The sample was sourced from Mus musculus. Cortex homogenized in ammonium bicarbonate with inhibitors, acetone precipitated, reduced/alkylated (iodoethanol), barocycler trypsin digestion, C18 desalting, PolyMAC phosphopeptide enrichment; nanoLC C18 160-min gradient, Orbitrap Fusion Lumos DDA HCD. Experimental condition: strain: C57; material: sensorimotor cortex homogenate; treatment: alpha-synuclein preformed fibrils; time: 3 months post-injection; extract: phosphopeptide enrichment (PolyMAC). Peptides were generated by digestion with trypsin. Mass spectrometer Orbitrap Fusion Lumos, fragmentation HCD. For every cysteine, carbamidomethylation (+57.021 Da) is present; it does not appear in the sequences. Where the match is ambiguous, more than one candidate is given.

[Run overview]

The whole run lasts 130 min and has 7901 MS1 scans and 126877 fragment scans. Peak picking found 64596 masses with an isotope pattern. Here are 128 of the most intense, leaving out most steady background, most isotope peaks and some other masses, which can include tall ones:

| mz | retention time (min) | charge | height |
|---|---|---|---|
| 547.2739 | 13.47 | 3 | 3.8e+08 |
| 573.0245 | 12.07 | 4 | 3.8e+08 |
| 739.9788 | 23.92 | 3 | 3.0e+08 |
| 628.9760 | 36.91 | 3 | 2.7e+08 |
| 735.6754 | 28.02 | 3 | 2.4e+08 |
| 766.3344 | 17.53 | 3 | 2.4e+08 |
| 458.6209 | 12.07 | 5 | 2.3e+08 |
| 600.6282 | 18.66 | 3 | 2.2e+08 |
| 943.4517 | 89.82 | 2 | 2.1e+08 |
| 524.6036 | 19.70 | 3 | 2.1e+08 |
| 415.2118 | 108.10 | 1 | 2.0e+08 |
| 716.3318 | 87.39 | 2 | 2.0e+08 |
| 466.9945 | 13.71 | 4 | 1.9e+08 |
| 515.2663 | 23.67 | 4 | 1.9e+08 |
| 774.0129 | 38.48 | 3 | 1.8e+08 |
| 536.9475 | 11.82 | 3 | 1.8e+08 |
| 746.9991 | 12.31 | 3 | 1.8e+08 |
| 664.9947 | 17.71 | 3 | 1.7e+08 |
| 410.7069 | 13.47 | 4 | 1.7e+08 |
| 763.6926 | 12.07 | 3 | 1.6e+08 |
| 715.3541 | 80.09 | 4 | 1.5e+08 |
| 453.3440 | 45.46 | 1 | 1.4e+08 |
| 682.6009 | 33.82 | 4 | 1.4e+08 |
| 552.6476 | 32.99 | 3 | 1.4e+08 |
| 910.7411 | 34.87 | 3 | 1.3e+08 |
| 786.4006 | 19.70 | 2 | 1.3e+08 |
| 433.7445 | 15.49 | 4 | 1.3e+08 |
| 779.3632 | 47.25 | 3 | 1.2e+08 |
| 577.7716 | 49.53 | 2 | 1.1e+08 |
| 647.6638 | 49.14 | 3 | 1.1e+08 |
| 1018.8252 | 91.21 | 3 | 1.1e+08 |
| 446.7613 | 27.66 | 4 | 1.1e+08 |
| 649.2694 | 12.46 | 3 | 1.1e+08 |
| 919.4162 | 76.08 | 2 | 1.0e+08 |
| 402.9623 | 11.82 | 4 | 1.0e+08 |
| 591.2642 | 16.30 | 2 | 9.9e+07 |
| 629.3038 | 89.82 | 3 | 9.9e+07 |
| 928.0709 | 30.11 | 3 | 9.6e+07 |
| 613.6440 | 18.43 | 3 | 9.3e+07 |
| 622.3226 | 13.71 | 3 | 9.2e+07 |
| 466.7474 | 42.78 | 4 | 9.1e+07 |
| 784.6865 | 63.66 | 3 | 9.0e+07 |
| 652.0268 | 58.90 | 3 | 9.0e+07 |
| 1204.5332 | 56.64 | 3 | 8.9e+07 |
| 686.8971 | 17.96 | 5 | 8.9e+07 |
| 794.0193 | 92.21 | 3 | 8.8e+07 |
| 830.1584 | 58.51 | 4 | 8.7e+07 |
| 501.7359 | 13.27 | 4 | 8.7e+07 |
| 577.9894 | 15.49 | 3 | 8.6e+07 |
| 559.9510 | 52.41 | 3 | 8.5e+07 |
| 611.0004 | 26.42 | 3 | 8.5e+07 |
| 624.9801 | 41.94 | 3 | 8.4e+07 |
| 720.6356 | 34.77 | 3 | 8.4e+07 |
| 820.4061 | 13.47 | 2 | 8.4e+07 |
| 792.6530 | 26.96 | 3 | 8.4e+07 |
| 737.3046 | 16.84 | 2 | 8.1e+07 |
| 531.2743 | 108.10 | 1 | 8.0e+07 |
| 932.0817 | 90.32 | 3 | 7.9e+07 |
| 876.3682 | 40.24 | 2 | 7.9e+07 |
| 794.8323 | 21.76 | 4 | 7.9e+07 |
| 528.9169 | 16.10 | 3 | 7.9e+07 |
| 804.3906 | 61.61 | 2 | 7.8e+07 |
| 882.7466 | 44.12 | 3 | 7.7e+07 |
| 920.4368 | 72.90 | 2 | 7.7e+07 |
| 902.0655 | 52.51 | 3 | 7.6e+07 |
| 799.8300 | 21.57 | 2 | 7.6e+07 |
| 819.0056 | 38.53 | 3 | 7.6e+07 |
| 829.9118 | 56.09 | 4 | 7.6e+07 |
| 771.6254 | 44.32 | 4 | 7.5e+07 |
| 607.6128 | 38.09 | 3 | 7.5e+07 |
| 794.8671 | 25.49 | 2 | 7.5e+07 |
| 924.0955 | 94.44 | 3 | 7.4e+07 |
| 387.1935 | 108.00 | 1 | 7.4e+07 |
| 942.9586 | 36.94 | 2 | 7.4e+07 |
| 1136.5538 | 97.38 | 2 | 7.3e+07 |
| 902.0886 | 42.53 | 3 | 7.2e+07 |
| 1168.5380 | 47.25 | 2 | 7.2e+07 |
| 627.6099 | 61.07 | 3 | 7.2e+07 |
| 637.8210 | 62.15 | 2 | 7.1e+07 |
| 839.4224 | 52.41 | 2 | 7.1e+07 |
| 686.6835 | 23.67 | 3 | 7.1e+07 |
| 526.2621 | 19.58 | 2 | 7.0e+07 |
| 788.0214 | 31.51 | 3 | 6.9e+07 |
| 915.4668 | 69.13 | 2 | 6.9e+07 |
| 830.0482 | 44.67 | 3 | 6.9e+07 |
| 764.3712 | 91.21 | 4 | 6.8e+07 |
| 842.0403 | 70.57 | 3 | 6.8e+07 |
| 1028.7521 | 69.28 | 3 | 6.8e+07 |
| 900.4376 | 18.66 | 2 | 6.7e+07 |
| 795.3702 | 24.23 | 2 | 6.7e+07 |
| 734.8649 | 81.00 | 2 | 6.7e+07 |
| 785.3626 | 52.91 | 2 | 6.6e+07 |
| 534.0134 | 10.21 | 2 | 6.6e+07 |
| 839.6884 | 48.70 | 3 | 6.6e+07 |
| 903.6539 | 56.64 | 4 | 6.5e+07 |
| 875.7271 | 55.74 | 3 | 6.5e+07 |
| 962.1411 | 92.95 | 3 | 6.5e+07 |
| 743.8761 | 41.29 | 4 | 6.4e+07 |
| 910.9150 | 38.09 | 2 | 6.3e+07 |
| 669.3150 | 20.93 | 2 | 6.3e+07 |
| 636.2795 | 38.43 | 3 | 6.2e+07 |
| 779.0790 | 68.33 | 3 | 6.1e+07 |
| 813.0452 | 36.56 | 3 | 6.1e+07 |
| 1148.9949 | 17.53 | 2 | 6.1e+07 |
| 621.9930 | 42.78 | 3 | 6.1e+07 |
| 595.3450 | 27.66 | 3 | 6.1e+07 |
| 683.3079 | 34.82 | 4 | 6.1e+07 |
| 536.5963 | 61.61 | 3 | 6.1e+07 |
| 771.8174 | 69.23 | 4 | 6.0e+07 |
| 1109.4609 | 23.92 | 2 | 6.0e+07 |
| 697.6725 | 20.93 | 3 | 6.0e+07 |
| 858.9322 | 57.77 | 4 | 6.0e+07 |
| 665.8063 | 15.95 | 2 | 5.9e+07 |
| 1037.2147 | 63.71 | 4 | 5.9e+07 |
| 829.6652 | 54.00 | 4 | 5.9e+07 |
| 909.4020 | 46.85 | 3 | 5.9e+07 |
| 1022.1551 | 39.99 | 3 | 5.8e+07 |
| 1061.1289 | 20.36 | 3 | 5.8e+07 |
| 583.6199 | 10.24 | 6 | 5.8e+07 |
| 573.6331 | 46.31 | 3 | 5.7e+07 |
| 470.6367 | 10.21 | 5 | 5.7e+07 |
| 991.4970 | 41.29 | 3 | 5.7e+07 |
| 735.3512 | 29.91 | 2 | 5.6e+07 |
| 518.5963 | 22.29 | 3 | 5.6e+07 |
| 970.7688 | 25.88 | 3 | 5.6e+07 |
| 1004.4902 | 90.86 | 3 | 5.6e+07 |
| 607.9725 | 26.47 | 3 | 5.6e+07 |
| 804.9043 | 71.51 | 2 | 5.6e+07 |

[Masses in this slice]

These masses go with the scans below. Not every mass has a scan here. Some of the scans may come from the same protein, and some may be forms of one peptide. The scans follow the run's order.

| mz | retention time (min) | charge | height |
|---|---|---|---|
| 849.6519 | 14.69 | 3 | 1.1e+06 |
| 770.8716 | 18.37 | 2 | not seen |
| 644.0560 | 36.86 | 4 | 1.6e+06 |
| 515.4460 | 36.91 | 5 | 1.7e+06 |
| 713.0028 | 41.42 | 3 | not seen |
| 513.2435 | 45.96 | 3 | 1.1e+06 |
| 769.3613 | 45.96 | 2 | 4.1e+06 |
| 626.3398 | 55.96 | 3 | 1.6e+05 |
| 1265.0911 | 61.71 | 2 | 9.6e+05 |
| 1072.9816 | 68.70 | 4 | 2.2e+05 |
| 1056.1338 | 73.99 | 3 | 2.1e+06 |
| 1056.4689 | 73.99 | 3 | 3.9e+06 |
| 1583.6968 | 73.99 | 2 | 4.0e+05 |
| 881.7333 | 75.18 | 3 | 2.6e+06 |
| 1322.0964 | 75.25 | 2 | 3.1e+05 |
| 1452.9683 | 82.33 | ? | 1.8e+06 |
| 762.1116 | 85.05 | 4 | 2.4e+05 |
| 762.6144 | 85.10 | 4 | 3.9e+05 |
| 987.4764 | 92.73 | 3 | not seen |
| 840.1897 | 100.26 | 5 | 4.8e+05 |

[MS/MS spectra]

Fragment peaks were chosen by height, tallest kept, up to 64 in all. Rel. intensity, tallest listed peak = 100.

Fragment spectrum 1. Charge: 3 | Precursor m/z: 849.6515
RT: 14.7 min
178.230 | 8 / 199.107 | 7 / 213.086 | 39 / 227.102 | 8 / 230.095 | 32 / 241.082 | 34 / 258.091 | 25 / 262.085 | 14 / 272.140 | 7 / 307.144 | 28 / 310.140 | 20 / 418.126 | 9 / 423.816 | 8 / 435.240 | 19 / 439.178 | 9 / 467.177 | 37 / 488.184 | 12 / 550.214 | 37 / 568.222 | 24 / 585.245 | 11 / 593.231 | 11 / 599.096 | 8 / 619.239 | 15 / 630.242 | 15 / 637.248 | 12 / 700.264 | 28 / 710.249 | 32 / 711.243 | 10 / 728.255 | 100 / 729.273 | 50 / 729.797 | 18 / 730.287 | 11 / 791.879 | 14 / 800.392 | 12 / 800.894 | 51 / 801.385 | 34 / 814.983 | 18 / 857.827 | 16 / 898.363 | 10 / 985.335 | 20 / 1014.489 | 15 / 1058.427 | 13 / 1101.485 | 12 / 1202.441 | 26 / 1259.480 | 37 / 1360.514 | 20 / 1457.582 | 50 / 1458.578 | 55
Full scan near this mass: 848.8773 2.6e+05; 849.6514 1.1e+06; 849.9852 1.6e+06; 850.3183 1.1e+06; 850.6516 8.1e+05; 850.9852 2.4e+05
Peaks accounted for: none made
Top hit: no reliable match

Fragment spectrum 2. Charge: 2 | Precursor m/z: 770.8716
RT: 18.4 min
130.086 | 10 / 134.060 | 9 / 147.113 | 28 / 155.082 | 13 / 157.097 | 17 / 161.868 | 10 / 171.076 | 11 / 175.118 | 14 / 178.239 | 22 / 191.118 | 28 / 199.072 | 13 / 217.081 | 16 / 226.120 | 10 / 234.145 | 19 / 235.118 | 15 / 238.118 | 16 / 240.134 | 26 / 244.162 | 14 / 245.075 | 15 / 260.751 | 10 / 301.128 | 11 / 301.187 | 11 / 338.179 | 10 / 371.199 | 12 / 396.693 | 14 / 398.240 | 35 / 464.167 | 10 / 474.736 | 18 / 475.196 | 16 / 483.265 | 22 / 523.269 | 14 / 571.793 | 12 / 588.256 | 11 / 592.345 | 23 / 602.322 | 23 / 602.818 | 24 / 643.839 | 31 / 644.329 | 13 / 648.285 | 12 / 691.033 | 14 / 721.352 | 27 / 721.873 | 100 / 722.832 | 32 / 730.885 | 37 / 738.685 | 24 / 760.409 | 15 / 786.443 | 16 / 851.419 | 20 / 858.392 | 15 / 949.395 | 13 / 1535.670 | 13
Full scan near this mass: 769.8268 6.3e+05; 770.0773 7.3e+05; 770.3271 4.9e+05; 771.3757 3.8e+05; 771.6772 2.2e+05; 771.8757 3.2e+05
Peaks accounted for: 398.240 [y4] | 643.839 [y12-98^2+] | 147.113 [y1] | 240.134 [b3-98] | 602.818 [y11^2+ isotope] | 602.322 [y11^2+] | 592.345 [y6] | 851.419 [b8-98] | 474.736 [b9-98^2+] | 157.097 [b2] | 523.269 [b10-98^2+] | 949.395 [b8] | 155.082 [internal-PG] | 571.793 [b11-98^2+] | 301.187 [y3] | 130.086 [y1-17]
Top hit: VGT(ph)PTRPCPPPPGK
Match confidence: 0.98
Alternatives: none
Source protein: Epidermal growth factor receptor substrate 15 (Eps15, P42567)

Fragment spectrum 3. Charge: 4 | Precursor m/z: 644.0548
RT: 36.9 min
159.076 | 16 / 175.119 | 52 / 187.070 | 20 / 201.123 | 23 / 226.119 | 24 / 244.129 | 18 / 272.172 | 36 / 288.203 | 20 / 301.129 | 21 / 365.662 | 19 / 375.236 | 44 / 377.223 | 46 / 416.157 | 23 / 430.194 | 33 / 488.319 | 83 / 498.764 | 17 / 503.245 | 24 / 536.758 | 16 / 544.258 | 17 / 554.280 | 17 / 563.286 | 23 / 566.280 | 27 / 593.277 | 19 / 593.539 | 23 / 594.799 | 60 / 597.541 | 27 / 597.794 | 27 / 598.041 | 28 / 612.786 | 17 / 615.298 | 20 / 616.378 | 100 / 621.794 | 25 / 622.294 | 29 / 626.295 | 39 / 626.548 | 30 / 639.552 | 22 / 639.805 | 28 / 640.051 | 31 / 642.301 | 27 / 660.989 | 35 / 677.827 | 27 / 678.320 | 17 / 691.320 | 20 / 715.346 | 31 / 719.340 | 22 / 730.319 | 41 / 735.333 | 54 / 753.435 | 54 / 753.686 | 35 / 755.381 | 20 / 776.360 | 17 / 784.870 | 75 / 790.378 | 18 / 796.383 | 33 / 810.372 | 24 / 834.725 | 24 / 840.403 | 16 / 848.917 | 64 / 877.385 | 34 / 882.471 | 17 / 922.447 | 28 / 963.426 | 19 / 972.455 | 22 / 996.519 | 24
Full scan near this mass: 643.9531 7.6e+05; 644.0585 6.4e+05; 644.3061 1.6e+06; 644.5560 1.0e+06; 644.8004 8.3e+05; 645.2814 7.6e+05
Peaks accounted for: 616.378 [y5] | 488.319 [y4] | 784.870 [y13^2+] | 848.917 [y14^2+] | 735.333 [y12^2+] | 753.435 [y6] | 175.119 [y1] | 377.223 [y6^2+] | 375.236 [y3] | 730.319 [b6] | 626.295 [y20^4+] | 660.989 [y16^3+] | 753.686 [y18^3+] | 877.385 [b7] | 796.383 [y19^3+] | 430.194 [b4] | 715.346 [y17^3+] | 640.051 [p-17^4+ isotope] | 626.548 [y20^4+ isotope] | 922.447 [y15^2+] | 598.041 [y19^4+ 2nd isotope] | 639.805 [p-17^4+] | 677.827 [y11^2+] | 597.794 [y19^4+ isotope] | 566.280 [y14^3+] | 597.541 [y19^4+] | 834.725 [y20^3+] | 996.519 [y8] | 503.245 [b8^2+] | 416.157 [internal-DYH] | 201.123 [internal-LS] | 563.286 [y9^2+] | 639.552 [p-18^4+] | 301.129 [internal-YH] | 615.298 [y15^3+] | 187.070 [b2] | 288.203 [y2] | 365.662 [b6^2+] | 244.129 [internal-DK] | 882.471 [y7] | 544.258 [b9-17^2+] | 554.280 [y9-18^2+] | 776.360 [y13-17^2+] | 498.764 [y8^2+] | 159.076 [a2] | 840.403 [y14-17^2+]
Top hit: ADKDYHFKVDNDENEHQLSLR
Match confidence: 0.99
Alternatives: none
Source protein: Nucleophosmin (Npm1, Q61937)

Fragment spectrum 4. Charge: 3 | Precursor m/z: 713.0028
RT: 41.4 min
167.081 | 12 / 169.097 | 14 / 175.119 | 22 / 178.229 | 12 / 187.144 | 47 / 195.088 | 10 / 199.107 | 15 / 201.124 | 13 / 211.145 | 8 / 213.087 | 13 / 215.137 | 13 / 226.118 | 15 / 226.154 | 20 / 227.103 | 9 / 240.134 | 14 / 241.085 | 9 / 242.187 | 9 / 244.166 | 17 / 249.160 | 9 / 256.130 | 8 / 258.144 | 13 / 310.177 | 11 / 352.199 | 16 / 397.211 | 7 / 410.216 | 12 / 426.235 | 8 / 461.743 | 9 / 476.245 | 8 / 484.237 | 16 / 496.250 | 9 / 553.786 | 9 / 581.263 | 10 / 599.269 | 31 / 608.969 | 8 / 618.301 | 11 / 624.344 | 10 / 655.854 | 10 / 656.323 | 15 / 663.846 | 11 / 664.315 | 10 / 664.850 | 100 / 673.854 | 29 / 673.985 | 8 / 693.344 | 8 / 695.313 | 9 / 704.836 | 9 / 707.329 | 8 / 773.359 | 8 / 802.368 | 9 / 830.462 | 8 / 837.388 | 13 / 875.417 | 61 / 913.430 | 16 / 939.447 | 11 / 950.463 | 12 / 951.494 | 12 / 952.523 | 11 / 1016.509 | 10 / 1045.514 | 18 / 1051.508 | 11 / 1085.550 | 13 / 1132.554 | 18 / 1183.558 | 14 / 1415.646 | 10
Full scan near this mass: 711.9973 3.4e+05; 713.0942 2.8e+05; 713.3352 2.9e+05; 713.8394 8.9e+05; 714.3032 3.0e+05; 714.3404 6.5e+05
Peaks accounted for: 875.417 [y7] | 187.144 [a2] | 599.269 [y5] | 1045.514 [y9] | 1132.554 [y10] | 484.237 [y4] | 352.199 [b3] | 199.107 [y3^2+] | 240.134 [internal-SGI-18] | 258.144 [internal-SGI] | 215.137 [b2] | 410.216 [internal-HGSK] | 310.177 [y2] | 1051.508 [b11-98] | 581.263 [y5-18] | 624.344 [b6] | 1415.646 [y13-98] | 695.313 [y6-17] | 496.250 [b5] | 707.329 [p-17^3+] | 397.211 [y3]
Top hit: TIHGSKS(ph)VDSGIYLDSSYK
Match confidence: 0.95
Alternatives: none
Source protein: Caspase-3 (Casp3, P70677)

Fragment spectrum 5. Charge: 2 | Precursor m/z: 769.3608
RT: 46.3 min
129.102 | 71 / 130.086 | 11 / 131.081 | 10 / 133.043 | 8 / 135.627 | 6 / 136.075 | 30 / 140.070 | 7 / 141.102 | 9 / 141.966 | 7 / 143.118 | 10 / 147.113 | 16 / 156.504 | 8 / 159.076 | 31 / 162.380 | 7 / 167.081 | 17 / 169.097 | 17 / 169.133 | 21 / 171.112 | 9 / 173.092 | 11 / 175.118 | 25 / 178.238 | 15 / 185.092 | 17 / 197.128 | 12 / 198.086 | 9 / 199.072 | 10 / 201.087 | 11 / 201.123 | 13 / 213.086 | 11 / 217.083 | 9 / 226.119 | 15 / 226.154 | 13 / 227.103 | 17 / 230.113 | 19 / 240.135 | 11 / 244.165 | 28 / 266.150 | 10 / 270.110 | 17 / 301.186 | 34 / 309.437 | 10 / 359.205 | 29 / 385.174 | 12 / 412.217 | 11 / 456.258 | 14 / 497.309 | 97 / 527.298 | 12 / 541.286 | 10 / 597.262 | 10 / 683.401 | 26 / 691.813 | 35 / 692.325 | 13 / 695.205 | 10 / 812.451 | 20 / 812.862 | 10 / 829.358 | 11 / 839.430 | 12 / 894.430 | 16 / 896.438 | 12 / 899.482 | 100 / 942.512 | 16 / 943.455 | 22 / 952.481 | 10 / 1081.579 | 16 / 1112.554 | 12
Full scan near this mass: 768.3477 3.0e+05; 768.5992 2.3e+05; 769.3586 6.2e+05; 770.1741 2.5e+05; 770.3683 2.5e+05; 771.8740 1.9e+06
Peaks accounted for: 899.482 [y9] | 497.309 [y5] | 129.102 [y1-18] | 301.186 [y3] | 159.076 [b2] | 244.165 [y2] | 683.401 [y7] | 812.451 [y8] | 230.113 [b3] | 147.113 [y1] | 1081.579 [y11-98] | 226.154 [y2-18] | 130.086 [y1-17] | 131.081 [a2]
Top hit: SAAES(ph)ISESVPVGPK
Match confidence: 0.99
Alternatives: none
Source protein: Ubiquitin carboxyl-terminal hydrolase 5 (Usp5, P56399)

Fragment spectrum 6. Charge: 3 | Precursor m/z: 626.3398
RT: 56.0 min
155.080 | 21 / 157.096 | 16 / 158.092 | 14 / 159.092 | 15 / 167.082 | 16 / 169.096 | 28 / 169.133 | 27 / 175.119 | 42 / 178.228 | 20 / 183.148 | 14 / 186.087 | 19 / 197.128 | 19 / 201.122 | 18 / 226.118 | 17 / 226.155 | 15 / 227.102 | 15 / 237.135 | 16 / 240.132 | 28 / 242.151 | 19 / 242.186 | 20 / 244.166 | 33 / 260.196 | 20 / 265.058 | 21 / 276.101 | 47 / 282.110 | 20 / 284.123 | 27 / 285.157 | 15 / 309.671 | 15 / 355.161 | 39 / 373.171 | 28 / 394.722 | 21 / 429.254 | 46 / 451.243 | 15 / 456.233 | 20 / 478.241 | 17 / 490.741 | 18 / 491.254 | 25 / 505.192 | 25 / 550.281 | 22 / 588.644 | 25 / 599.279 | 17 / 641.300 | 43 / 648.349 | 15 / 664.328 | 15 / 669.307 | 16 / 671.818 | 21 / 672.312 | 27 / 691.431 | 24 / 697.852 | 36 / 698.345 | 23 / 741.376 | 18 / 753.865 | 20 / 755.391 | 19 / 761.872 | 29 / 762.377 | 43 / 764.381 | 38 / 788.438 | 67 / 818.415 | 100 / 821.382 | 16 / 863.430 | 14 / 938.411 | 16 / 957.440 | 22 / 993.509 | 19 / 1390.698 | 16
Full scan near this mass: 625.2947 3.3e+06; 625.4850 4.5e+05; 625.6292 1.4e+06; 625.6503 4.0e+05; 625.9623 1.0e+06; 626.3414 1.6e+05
Peaks accounted for: 818.415 [y13^2+] | 762.377 [y12^2+ isotope] | 641.300 [y10^2+] | 175.119 [y1] | 761.872 [y12^2+] | 169.133 [b3-18^2+] | 588.644 [y14^3+] | 242.186 [b2] | 159.092 [W immonium] | 158.092 [y1-17]
Top hit: IKLQIWDTAGQERYR
Match confidence: 0.90
Alternatives: none
Source protein: Ras-related protein Rab-3A (Rab3a, P63011) (or a close relative)

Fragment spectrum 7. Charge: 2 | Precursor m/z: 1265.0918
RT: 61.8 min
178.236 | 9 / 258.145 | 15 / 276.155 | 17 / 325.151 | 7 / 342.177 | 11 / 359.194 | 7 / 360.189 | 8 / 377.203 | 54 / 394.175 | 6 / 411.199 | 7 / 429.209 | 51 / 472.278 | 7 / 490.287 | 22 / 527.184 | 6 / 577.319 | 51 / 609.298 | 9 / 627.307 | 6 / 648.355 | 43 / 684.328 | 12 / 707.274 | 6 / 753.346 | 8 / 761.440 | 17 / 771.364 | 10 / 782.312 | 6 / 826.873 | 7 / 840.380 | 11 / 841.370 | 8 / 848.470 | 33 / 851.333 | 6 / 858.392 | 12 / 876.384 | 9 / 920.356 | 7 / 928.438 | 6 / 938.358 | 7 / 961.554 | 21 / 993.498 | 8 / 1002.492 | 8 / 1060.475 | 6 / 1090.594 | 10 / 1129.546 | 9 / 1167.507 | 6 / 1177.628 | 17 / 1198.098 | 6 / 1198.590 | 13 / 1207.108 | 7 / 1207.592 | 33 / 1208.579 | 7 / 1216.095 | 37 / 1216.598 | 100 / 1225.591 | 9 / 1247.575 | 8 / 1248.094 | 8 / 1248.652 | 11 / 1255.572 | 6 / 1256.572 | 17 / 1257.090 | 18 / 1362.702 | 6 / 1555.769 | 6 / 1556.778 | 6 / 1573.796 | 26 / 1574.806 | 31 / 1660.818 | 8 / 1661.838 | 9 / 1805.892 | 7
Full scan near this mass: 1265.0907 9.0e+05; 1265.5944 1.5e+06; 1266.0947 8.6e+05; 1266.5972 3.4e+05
Peaks accounted for: 1216.598 [p-98^2+ isotope] | 377.203 [y3] | 577.319 [y5] | 429.209 [b5-98] | 648.355 [y6] | 1216.095 [p-98^2+] | 848.470 [y8] | 1574.806 [y15 isotope] | 1573.796 [y15] | 490.287 [y4] | 961.554 [y9] | 276.155 [y2] | 1177.628 [y11] | 1256.572 [p-17^2+] | 761.440 [y7] | 258.145 [y2-18] | 684.328 [b8-98] | 858.392 [b10-98] | 1248.652 [y12] | 342.177 [b4-18] | 1090.594 [y10] | 771.364 [b9-98] | 993.498 [y20-17^2+] | 1660.818 [y16] | 360.189 [b4] | 359.194 [y3-18] | 472.278 [y4-18] | 938.358 [b10-18] | 627.307 [b7-98] | 707.274 [b7-18] | 1556.778 [y15-17] | 851.333 [b9-18] | 1362.702 [y13] | 527.184 [b5] | 782.312 [b8]
Top hit: SSKGS(ph)PTGSSPNNASELSLASLTEK
Match confidence: 0.95
Alternatives: none
Source protein: Cytospin-B (Specc1, Q5SXY1)

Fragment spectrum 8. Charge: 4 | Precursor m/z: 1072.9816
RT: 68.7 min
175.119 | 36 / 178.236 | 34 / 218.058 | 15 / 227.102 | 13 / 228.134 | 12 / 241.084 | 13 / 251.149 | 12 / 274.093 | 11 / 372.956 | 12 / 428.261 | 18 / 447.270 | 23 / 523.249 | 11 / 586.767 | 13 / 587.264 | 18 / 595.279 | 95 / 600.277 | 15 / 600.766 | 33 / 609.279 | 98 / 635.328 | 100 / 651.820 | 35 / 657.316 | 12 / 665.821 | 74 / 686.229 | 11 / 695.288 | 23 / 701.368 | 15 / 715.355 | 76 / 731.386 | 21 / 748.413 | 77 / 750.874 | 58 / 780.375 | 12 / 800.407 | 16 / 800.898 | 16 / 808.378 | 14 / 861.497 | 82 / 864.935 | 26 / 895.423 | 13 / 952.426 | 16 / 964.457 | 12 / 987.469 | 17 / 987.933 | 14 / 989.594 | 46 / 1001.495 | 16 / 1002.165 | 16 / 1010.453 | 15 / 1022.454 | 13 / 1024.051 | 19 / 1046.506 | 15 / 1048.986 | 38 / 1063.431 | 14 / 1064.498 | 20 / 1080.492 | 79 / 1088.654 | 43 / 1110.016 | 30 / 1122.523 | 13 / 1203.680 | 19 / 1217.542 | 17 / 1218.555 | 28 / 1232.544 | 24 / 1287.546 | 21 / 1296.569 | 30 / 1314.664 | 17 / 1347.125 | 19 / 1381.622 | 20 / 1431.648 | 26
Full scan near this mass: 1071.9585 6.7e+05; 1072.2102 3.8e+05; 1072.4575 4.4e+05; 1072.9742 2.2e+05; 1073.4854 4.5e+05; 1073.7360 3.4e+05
Peaks accounted for: 635.328 [y6] | 609.279 [b12^2+] | 861.497 [y8] | 1080.492 [b11] | 748.413 [y7] | 715.355 [b14^2+] | 665.821 [b13^2+] | 750.874 [b15^2+] | 989.594 [y9] | 1088.654 [y10] | 175.119 [y1] | 600.766 [b12-17^2+] | 1296.569 [y23-98^2+] | 1110.016 [y20-98^2+] | 864.935 [b17^2+] | 447.270 [y4] | 695.288 [b7] | 731.386 [y13^2+] | 1381.622 [y25-98^2+] | 1203.680 [y11] | 1217.542 [b12] | 952.426 [b10] | 800.407 [b16^2+] | 600.277 [b12-18^2+] | 218.058 [b2] | 808.378 [b8] | 895.423 [b9] | 251.149 [internal-HI] | 657.316 [b13-17^2+]
Top hit: CGSGPVHISGQHLVAVEEDAES(ph)EDEDEEDVKLLGMSGKR
Match confidence: 0.99
Alternatives: none
Source protein: Nucleophosmin (Npm1, Q61937)

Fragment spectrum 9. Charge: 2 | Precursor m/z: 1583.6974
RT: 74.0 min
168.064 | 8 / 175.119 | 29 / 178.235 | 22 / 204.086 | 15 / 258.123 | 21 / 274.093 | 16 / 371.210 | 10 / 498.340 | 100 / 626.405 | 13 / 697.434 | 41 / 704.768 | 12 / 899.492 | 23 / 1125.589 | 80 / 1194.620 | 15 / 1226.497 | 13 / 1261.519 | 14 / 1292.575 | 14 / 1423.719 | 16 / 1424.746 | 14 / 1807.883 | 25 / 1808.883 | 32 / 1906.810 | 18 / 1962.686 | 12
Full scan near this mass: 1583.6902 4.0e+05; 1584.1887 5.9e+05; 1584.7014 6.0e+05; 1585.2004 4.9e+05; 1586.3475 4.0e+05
Peaks accounted for: 498.340 [y4] | 1125.589 [y10] | 697.434 [y6] | 1808.883 [y18-98 isotope] | 175.119 [y1] | 1807.883 [y18-98] | 899.492 [y8] | 258.123 [b2] | 1423.719 [y14-98] | 1194.620 [y11-98] | 1261.519 [b12] | 1292.575 [y11] | 626.405 [y5] | 371.210 [b3]
Top hit: WALSTEDANASDPSAEGTAS(ph)PESDAQPLIR
Match confidence: 0.90
Alternatives: none
Source protein: Cytospin-B (Specc1, Q5SXY1)

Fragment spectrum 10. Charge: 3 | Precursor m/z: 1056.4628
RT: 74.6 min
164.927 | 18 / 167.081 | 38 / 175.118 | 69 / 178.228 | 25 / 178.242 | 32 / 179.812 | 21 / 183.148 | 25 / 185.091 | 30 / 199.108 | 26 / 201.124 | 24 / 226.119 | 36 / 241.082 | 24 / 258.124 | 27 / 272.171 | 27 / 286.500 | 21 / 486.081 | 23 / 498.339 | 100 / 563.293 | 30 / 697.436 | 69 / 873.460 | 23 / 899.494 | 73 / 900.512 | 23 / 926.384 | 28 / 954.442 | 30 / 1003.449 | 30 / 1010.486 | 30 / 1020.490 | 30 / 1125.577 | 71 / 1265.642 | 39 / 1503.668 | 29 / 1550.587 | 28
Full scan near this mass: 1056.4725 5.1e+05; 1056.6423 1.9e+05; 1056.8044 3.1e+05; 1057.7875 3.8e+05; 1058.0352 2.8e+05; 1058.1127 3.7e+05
Peaks accounted for: 498.339 [y4] | 899.494 [y8] | 1125.577 [y10] | 697.436 [y6] | 175.118 [y1] | 1265.642 [y12-98] | 167.081 [internal-PS-18] | 226.119 [internal-QP] | 563.293 [y10^2+] | 185.091 [internal-PS] | 1503.668 [y14-18] | 258.124 [b2] | 201.124 [internal-LS]
Top hit: WALSTEDANASDPSAEGTAS(ph)PESDAQPLIR as its M+1 isotope
Match confidence: 0.60
Alternatives: none
Source protein: Cytospin-B (Specc1, Q5SXY1), if the peptide is right

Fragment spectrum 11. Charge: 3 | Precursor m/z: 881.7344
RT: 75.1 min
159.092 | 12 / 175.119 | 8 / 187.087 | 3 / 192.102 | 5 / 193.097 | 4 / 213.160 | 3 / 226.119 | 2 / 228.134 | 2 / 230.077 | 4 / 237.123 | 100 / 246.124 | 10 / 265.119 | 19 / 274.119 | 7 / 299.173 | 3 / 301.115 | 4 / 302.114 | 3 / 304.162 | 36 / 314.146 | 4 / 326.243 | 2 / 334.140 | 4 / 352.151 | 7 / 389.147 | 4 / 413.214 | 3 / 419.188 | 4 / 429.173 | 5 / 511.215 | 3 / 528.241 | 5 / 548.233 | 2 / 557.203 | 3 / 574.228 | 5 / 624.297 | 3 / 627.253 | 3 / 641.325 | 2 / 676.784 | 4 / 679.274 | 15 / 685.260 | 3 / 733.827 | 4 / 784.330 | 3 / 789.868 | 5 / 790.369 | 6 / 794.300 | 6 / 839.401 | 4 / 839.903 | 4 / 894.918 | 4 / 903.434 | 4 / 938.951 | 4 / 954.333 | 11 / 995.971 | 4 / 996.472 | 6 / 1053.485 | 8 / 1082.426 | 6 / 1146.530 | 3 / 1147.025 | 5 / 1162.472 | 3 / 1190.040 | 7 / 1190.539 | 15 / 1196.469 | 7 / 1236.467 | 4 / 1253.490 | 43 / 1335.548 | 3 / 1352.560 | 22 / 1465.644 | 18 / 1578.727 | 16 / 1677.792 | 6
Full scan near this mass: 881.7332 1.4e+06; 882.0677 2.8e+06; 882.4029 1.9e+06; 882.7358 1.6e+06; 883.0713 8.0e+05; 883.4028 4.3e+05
Peaks accounted for: 237.123 [a2] | 1253.490 [y10] | 304.162 [y2] | 1352.560 [y11] | 265.119 [b2] | 1465.644 [y12] | 1578.727 [y13] | 1190.539 [y20^2+ isotope] | 679.274 [y5] | 159.092 [W immonium] | 954.333 [y7] | 246.124 [internal-SW-28] | 175.119 [y1] | 1053.485 [y18^2+] | 1190.040 [y20^2+] | 1196.469 [y9] | 352.151 [b3] | 274.119 [internal-SW] | 1677.792 [y14] | 996.472 [y17^2+ isotope] | 790.369 [y13^2+ isotope] | 794.300 [y6] | 1082.426 [y8] | 1147.025 [y19^2+ isotope] | 789.868 [y13^2+] | 429.173 [internal-DNAQ] | 903.434 [y15^2+] | 1236.467 [y10-17] | 301.115 [internal-DNA] | 839.903 [y14^2+ isotope] | 676.784 [y11^2+] | 230.077 [internal-DN] | 938.951 [y16^2+] | 334.140 [b3-18] | 314.146 [internal-NAQ] | 389.147 [internal-SWD] | 419.188 [y3] | 894.918 [y15-17^2+] | 995.971 [y17^2+] | 839.401 [y14^2+] | 1146.530 [y19^2+] | 302.114 [internal-WD] | 413.214 [internal-NAQV] | 627.253 [y10^2+] | 299.173 [internal-AQV] | 213.160 [internal-VL] | 228.134 [internal-QV] | 326.243 [internal-VLL] | 548.233 [y4]
Top hit: TYSWDNAQVLLVGNKCDMEDER
Match confidence: 0.99
Alternatives: none
Source protein: Ras-related protein Rab-3A (Rab3a, P63011)

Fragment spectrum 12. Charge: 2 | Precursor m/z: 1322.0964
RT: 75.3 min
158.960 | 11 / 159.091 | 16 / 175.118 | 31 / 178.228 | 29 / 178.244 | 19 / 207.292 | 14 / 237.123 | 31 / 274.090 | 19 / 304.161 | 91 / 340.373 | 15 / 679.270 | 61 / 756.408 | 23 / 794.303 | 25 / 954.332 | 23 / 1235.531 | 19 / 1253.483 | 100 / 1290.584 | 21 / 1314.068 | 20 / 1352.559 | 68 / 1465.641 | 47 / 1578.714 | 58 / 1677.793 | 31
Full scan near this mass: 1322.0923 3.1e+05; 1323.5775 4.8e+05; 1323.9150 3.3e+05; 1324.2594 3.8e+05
The same neutral mass as scan 11, at another charge and at about the same time. The peaks in common include that scan's y5, y6, y7, y10, y11, y12, y13 and y14.
Peaks accounted for: 1253.483 [y10] | 304.161 [y2] | 1352.559 [y11] | 679.270 [y5] | 1578.714 [y13] | 1465.641 [y12] | 1677.793 [y14] | 237.123 [a2] | 175.118 [y1] | 794.303 [y6] | 954.332 [y7] | 159.091 [W immonium]
Top hit: TYSWDNAQVLLVGNKCDMEDER
Match confidence: 0.90
Alternatives: none
Source protein: Ras-related protein Rab-3A (Rab3a, P63011)

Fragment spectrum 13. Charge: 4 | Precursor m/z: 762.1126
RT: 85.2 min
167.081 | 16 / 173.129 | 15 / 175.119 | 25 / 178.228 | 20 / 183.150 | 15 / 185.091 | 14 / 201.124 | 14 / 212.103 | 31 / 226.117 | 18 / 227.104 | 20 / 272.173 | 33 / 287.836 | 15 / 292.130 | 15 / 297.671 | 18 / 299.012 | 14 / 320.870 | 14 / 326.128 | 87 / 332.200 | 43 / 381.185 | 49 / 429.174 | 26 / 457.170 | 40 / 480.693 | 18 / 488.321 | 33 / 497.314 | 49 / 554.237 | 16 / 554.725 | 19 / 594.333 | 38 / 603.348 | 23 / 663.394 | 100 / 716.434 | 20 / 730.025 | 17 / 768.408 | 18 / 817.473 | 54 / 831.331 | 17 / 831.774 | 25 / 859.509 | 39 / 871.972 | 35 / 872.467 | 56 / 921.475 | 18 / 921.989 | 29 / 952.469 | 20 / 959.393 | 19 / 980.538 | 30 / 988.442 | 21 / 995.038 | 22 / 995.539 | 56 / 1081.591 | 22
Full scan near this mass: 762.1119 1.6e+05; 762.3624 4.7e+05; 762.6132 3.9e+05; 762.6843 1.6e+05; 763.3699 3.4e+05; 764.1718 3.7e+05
Peaks accounted for: 663.394 [y6-98] | 326.128 [b3] | 872.467 [y15-98^2+ isotope] | 497.314 [y4] | 381.185 [y6^2+] | 332.200 [y6-98^2+] | 457.170 [b4] | 859.509 [y8-98] | 871.972 [y15-98^2+] | 272.173 [y2] | 212.103 [internal-PN] | 429.174 [a4] | 175.119 [y1] | 995.038 [y17-98^2+] | 988.442 [b16^2+] | 959.393 [b8] | 831.331 [b7] | 292.130 [internal-YQ]
Top hit: MGHMPNYQFVYQNLHDLPVPS(ph)PKPR
Match confidence: 0.90
Alternatives: none
Source protein: Up-regulator of cell proliferation (Urgcp, Q5NCI0)

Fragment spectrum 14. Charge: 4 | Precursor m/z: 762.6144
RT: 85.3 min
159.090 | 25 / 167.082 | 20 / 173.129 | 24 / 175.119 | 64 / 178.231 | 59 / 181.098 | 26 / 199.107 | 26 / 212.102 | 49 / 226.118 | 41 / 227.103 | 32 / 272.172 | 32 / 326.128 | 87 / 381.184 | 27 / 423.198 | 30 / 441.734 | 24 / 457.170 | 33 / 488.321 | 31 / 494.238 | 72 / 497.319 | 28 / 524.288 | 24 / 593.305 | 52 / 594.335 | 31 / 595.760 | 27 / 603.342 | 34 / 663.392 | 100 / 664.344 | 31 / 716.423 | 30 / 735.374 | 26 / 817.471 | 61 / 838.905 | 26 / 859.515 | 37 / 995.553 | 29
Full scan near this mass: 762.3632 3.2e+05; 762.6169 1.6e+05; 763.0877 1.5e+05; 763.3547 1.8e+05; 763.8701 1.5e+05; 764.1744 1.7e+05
Peaks accounted for: 663.392 [y6-98] | 326.128 [b3] | 175.119 [y1] | 593.305 [y10^2+] | 859.515 [y8-98] | 457.170 [b4] | 272.172 [y2] | 497.319 [y4] | 381.184 [y6^2+]
Top hit: MGHMPNYQFVYQNLHDLPVPS(ph)PKPR as its M+2 isotope
Match confidence: 0.80
Alternatives: none
Source protein: Up-regulator of cell proliferation (Urgcp, Q5NCI0), if the peptide is right

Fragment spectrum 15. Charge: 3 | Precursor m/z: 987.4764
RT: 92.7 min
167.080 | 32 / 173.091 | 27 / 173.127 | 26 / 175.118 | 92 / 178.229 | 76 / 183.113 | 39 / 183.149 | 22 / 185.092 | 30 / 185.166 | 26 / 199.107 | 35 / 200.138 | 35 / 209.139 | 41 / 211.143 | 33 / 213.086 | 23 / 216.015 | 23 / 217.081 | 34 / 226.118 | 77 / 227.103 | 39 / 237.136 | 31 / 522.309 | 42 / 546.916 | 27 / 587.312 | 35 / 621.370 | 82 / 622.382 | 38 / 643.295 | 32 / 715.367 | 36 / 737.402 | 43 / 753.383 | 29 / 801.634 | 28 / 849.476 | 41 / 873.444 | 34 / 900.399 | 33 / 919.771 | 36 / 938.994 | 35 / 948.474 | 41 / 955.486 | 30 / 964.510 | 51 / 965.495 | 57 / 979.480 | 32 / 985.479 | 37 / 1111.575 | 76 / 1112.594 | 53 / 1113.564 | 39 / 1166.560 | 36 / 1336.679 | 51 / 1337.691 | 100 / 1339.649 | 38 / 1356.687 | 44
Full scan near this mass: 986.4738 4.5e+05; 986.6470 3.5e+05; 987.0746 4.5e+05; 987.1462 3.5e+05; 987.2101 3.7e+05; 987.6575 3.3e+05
Peaks accounted for: 1337.691 [y11 isotope] | 175.118 [y1] | 621.370 [y5] | 1111.575 [y9] | 964.510 [y8] | 1336.679 [y11] | 522.309 [y4] | 849.476 [y7] | 183.113 [b2-18] | 173.127 [a2]
Top hit: LSAS(ph)PPGHPTPIDGGASPQFDLDVFISR as its M+2 isotope
Match confidence: 0.35
Alternatives: LS(ph)ASPPGHPTPIDGGASPQFDLDVFISR as its M+2 isotope - 0.25; LSASPPGHPT(ph)PIDGGASPQFDLDVFISR as its M+2 isotope - 0.15; LSASPPGHPTPIDGGAS(ph)PQFDLDVFISR as its M+2 isotope - 0.10
Localization is not certain.
Source protein: Mitogen-activated protein kinase 4 (Mapk4, Q6P5G0)

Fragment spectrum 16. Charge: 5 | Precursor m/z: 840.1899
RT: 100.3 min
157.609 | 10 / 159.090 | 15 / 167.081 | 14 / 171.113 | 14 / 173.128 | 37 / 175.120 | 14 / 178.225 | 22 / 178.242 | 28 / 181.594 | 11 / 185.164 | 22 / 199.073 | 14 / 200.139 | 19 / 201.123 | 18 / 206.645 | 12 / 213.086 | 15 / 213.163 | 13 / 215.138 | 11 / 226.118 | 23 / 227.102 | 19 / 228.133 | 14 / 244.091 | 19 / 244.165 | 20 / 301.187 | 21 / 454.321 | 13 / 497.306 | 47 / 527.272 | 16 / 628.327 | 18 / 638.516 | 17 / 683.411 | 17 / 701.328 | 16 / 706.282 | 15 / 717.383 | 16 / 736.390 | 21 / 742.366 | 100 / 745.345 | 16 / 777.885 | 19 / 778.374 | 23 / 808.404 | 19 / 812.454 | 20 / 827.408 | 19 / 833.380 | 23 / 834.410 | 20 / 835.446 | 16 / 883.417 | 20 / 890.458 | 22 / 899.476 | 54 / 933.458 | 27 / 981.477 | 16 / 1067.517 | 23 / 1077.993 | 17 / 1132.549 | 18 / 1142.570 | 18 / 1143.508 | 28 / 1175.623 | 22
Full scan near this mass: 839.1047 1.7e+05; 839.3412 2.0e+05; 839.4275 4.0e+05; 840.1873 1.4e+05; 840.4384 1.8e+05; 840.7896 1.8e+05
Peaks accounted for: 899.476 [y9] | 497.306 [y5] | 301.187 [y3] | 812.454 [y8] | 244.165 [y2] | 683.411 [y7] | 159.090 [W immonium] | 171.113 [b2]
Top hit: AVDWIFS(ph)HIDDLDAEAAMDISEGRSAAESISESVPVGPK as its M+2 isotope
Match confidence: 0.25
Alternatives: AVDWIFSHIDDLDAEAAMDISEGRS(ph)AAESISESVPVGPK as its M+2 isotope - 0.10; AVDWIFSHIDDLDAEAAMDISEGRSAAES(ph)ISESVPVGPK as its M+2 isotope - 0.10; AVDWIFSHIDDLDAEAAMDIS(ph)EGRSAAESISESVPVGPK as its M+2 isotope - 0.10
Localization is not certain.
Source protein: Ubiquitin carboxyl-terminal hydrolase 5 (Usp5, P56399), if the peptide is right

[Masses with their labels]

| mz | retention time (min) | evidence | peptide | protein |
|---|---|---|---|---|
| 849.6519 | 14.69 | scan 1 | unknown | - |
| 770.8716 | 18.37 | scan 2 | VGT(ph)PTRPCPPPPGK | Eps15 |
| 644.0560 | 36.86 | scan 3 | ADKDYHFKVDNDENEHQLSLR | Npm1 |
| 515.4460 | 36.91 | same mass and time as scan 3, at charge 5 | ADKDYHFKVDNDENEHQLSLR | Npm1 |
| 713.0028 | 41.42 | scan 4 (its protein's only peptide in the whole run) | TIHGSKS(ph)VDSGIYLDSSYK | Casp3 (rests on one peptide) |
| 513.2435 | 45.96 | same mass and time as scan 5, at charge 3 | SAAES(ph)ISESVPVGPK | Usp5 |
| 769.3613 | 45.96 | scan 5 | SAAES(ph)ISESVPVGPK | Usp5 |
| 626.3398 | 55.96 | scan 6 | IKLQIWDTAGQERYR | Rab3a (or a close relative) |
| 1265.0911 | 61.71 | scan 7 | SSKGS(ph)PTGSSPNNASELSLASLTEK | Specc1 |
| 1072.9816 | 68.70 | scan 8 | CGSGPVHISGQHLVAVEEDAES(ph)EDEDEEDVKLLGMSGKR | Npm1 |
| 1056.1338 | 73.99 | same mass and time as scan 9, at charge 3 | WALSTEDANASDPSAEGTAS(ph)PESDAQPLIR | Specc1 |
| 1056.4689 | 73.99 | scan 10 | WALSTEDANASDPSAEGTAS(ph)PESDAQPLIR as its M+1 isotope (uncertain) | Specc1, if the peptide is right |
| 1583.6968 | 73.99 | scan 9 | WALSTEDANASDPSAEGTAS(ph)PESDAQPLIR | Specc1 |
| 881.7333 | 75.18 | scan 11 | TYSWDNAQVLLVGNKCDMEDER | Rab3a |
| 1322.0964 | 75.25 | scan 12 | TYSWDNAQVLLVGNKCDMEDER | Rab3a |
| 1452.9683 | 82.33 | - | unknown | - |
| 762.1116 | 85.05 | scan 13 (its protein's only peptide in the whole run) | MGHMPNYQFVYQNLHDLPVPS(ph)PKPR | Urgcp (rests on one peptide) |
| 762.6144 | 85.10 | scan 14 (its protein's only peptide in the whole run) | MGHMPNYQFVYQNLHDLPVPS(ph)PKPR as its M+2 isotope (uncertain) | Urgcp, if the peptide is right (rests on one peptide) |
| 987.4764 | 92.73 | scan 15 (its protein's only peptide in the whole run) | LSAS(ph)PPGHPTPIDGGASPQFDLDVFISR as its M+2 isotope (site uncertain) | Mapk4 (rests on one peptide) |
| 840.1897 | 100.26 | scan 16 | AVDWIFS(ph)HIDDLDAEAAMDISEGRSAAESISESVPVGPK as its M+2 isotope (only a guess) | Usp5, if the peptide is right |

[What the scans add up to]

- Scans 3 and 8: 2 peptides of Nucleophosmin (Npm1, Q61937). These scans cover residues 25-45 and 104-142 of its 292 residues.
- Scans 6, 11 and 12: 2 peptides of Ras-related protein Rab-3A (Rab3a, P63011). These scans cover residues 71-85 and 122-143 of its 220 residues. 1 of the peptides could also come from a close relative.
- Scans 7 and 9: 2 peptides of Cytospin-B (Specc1, Q5SXY1). These scans cover residues 197-226 and 351-375 of its 1067 residues. Scan 10 may belong here too.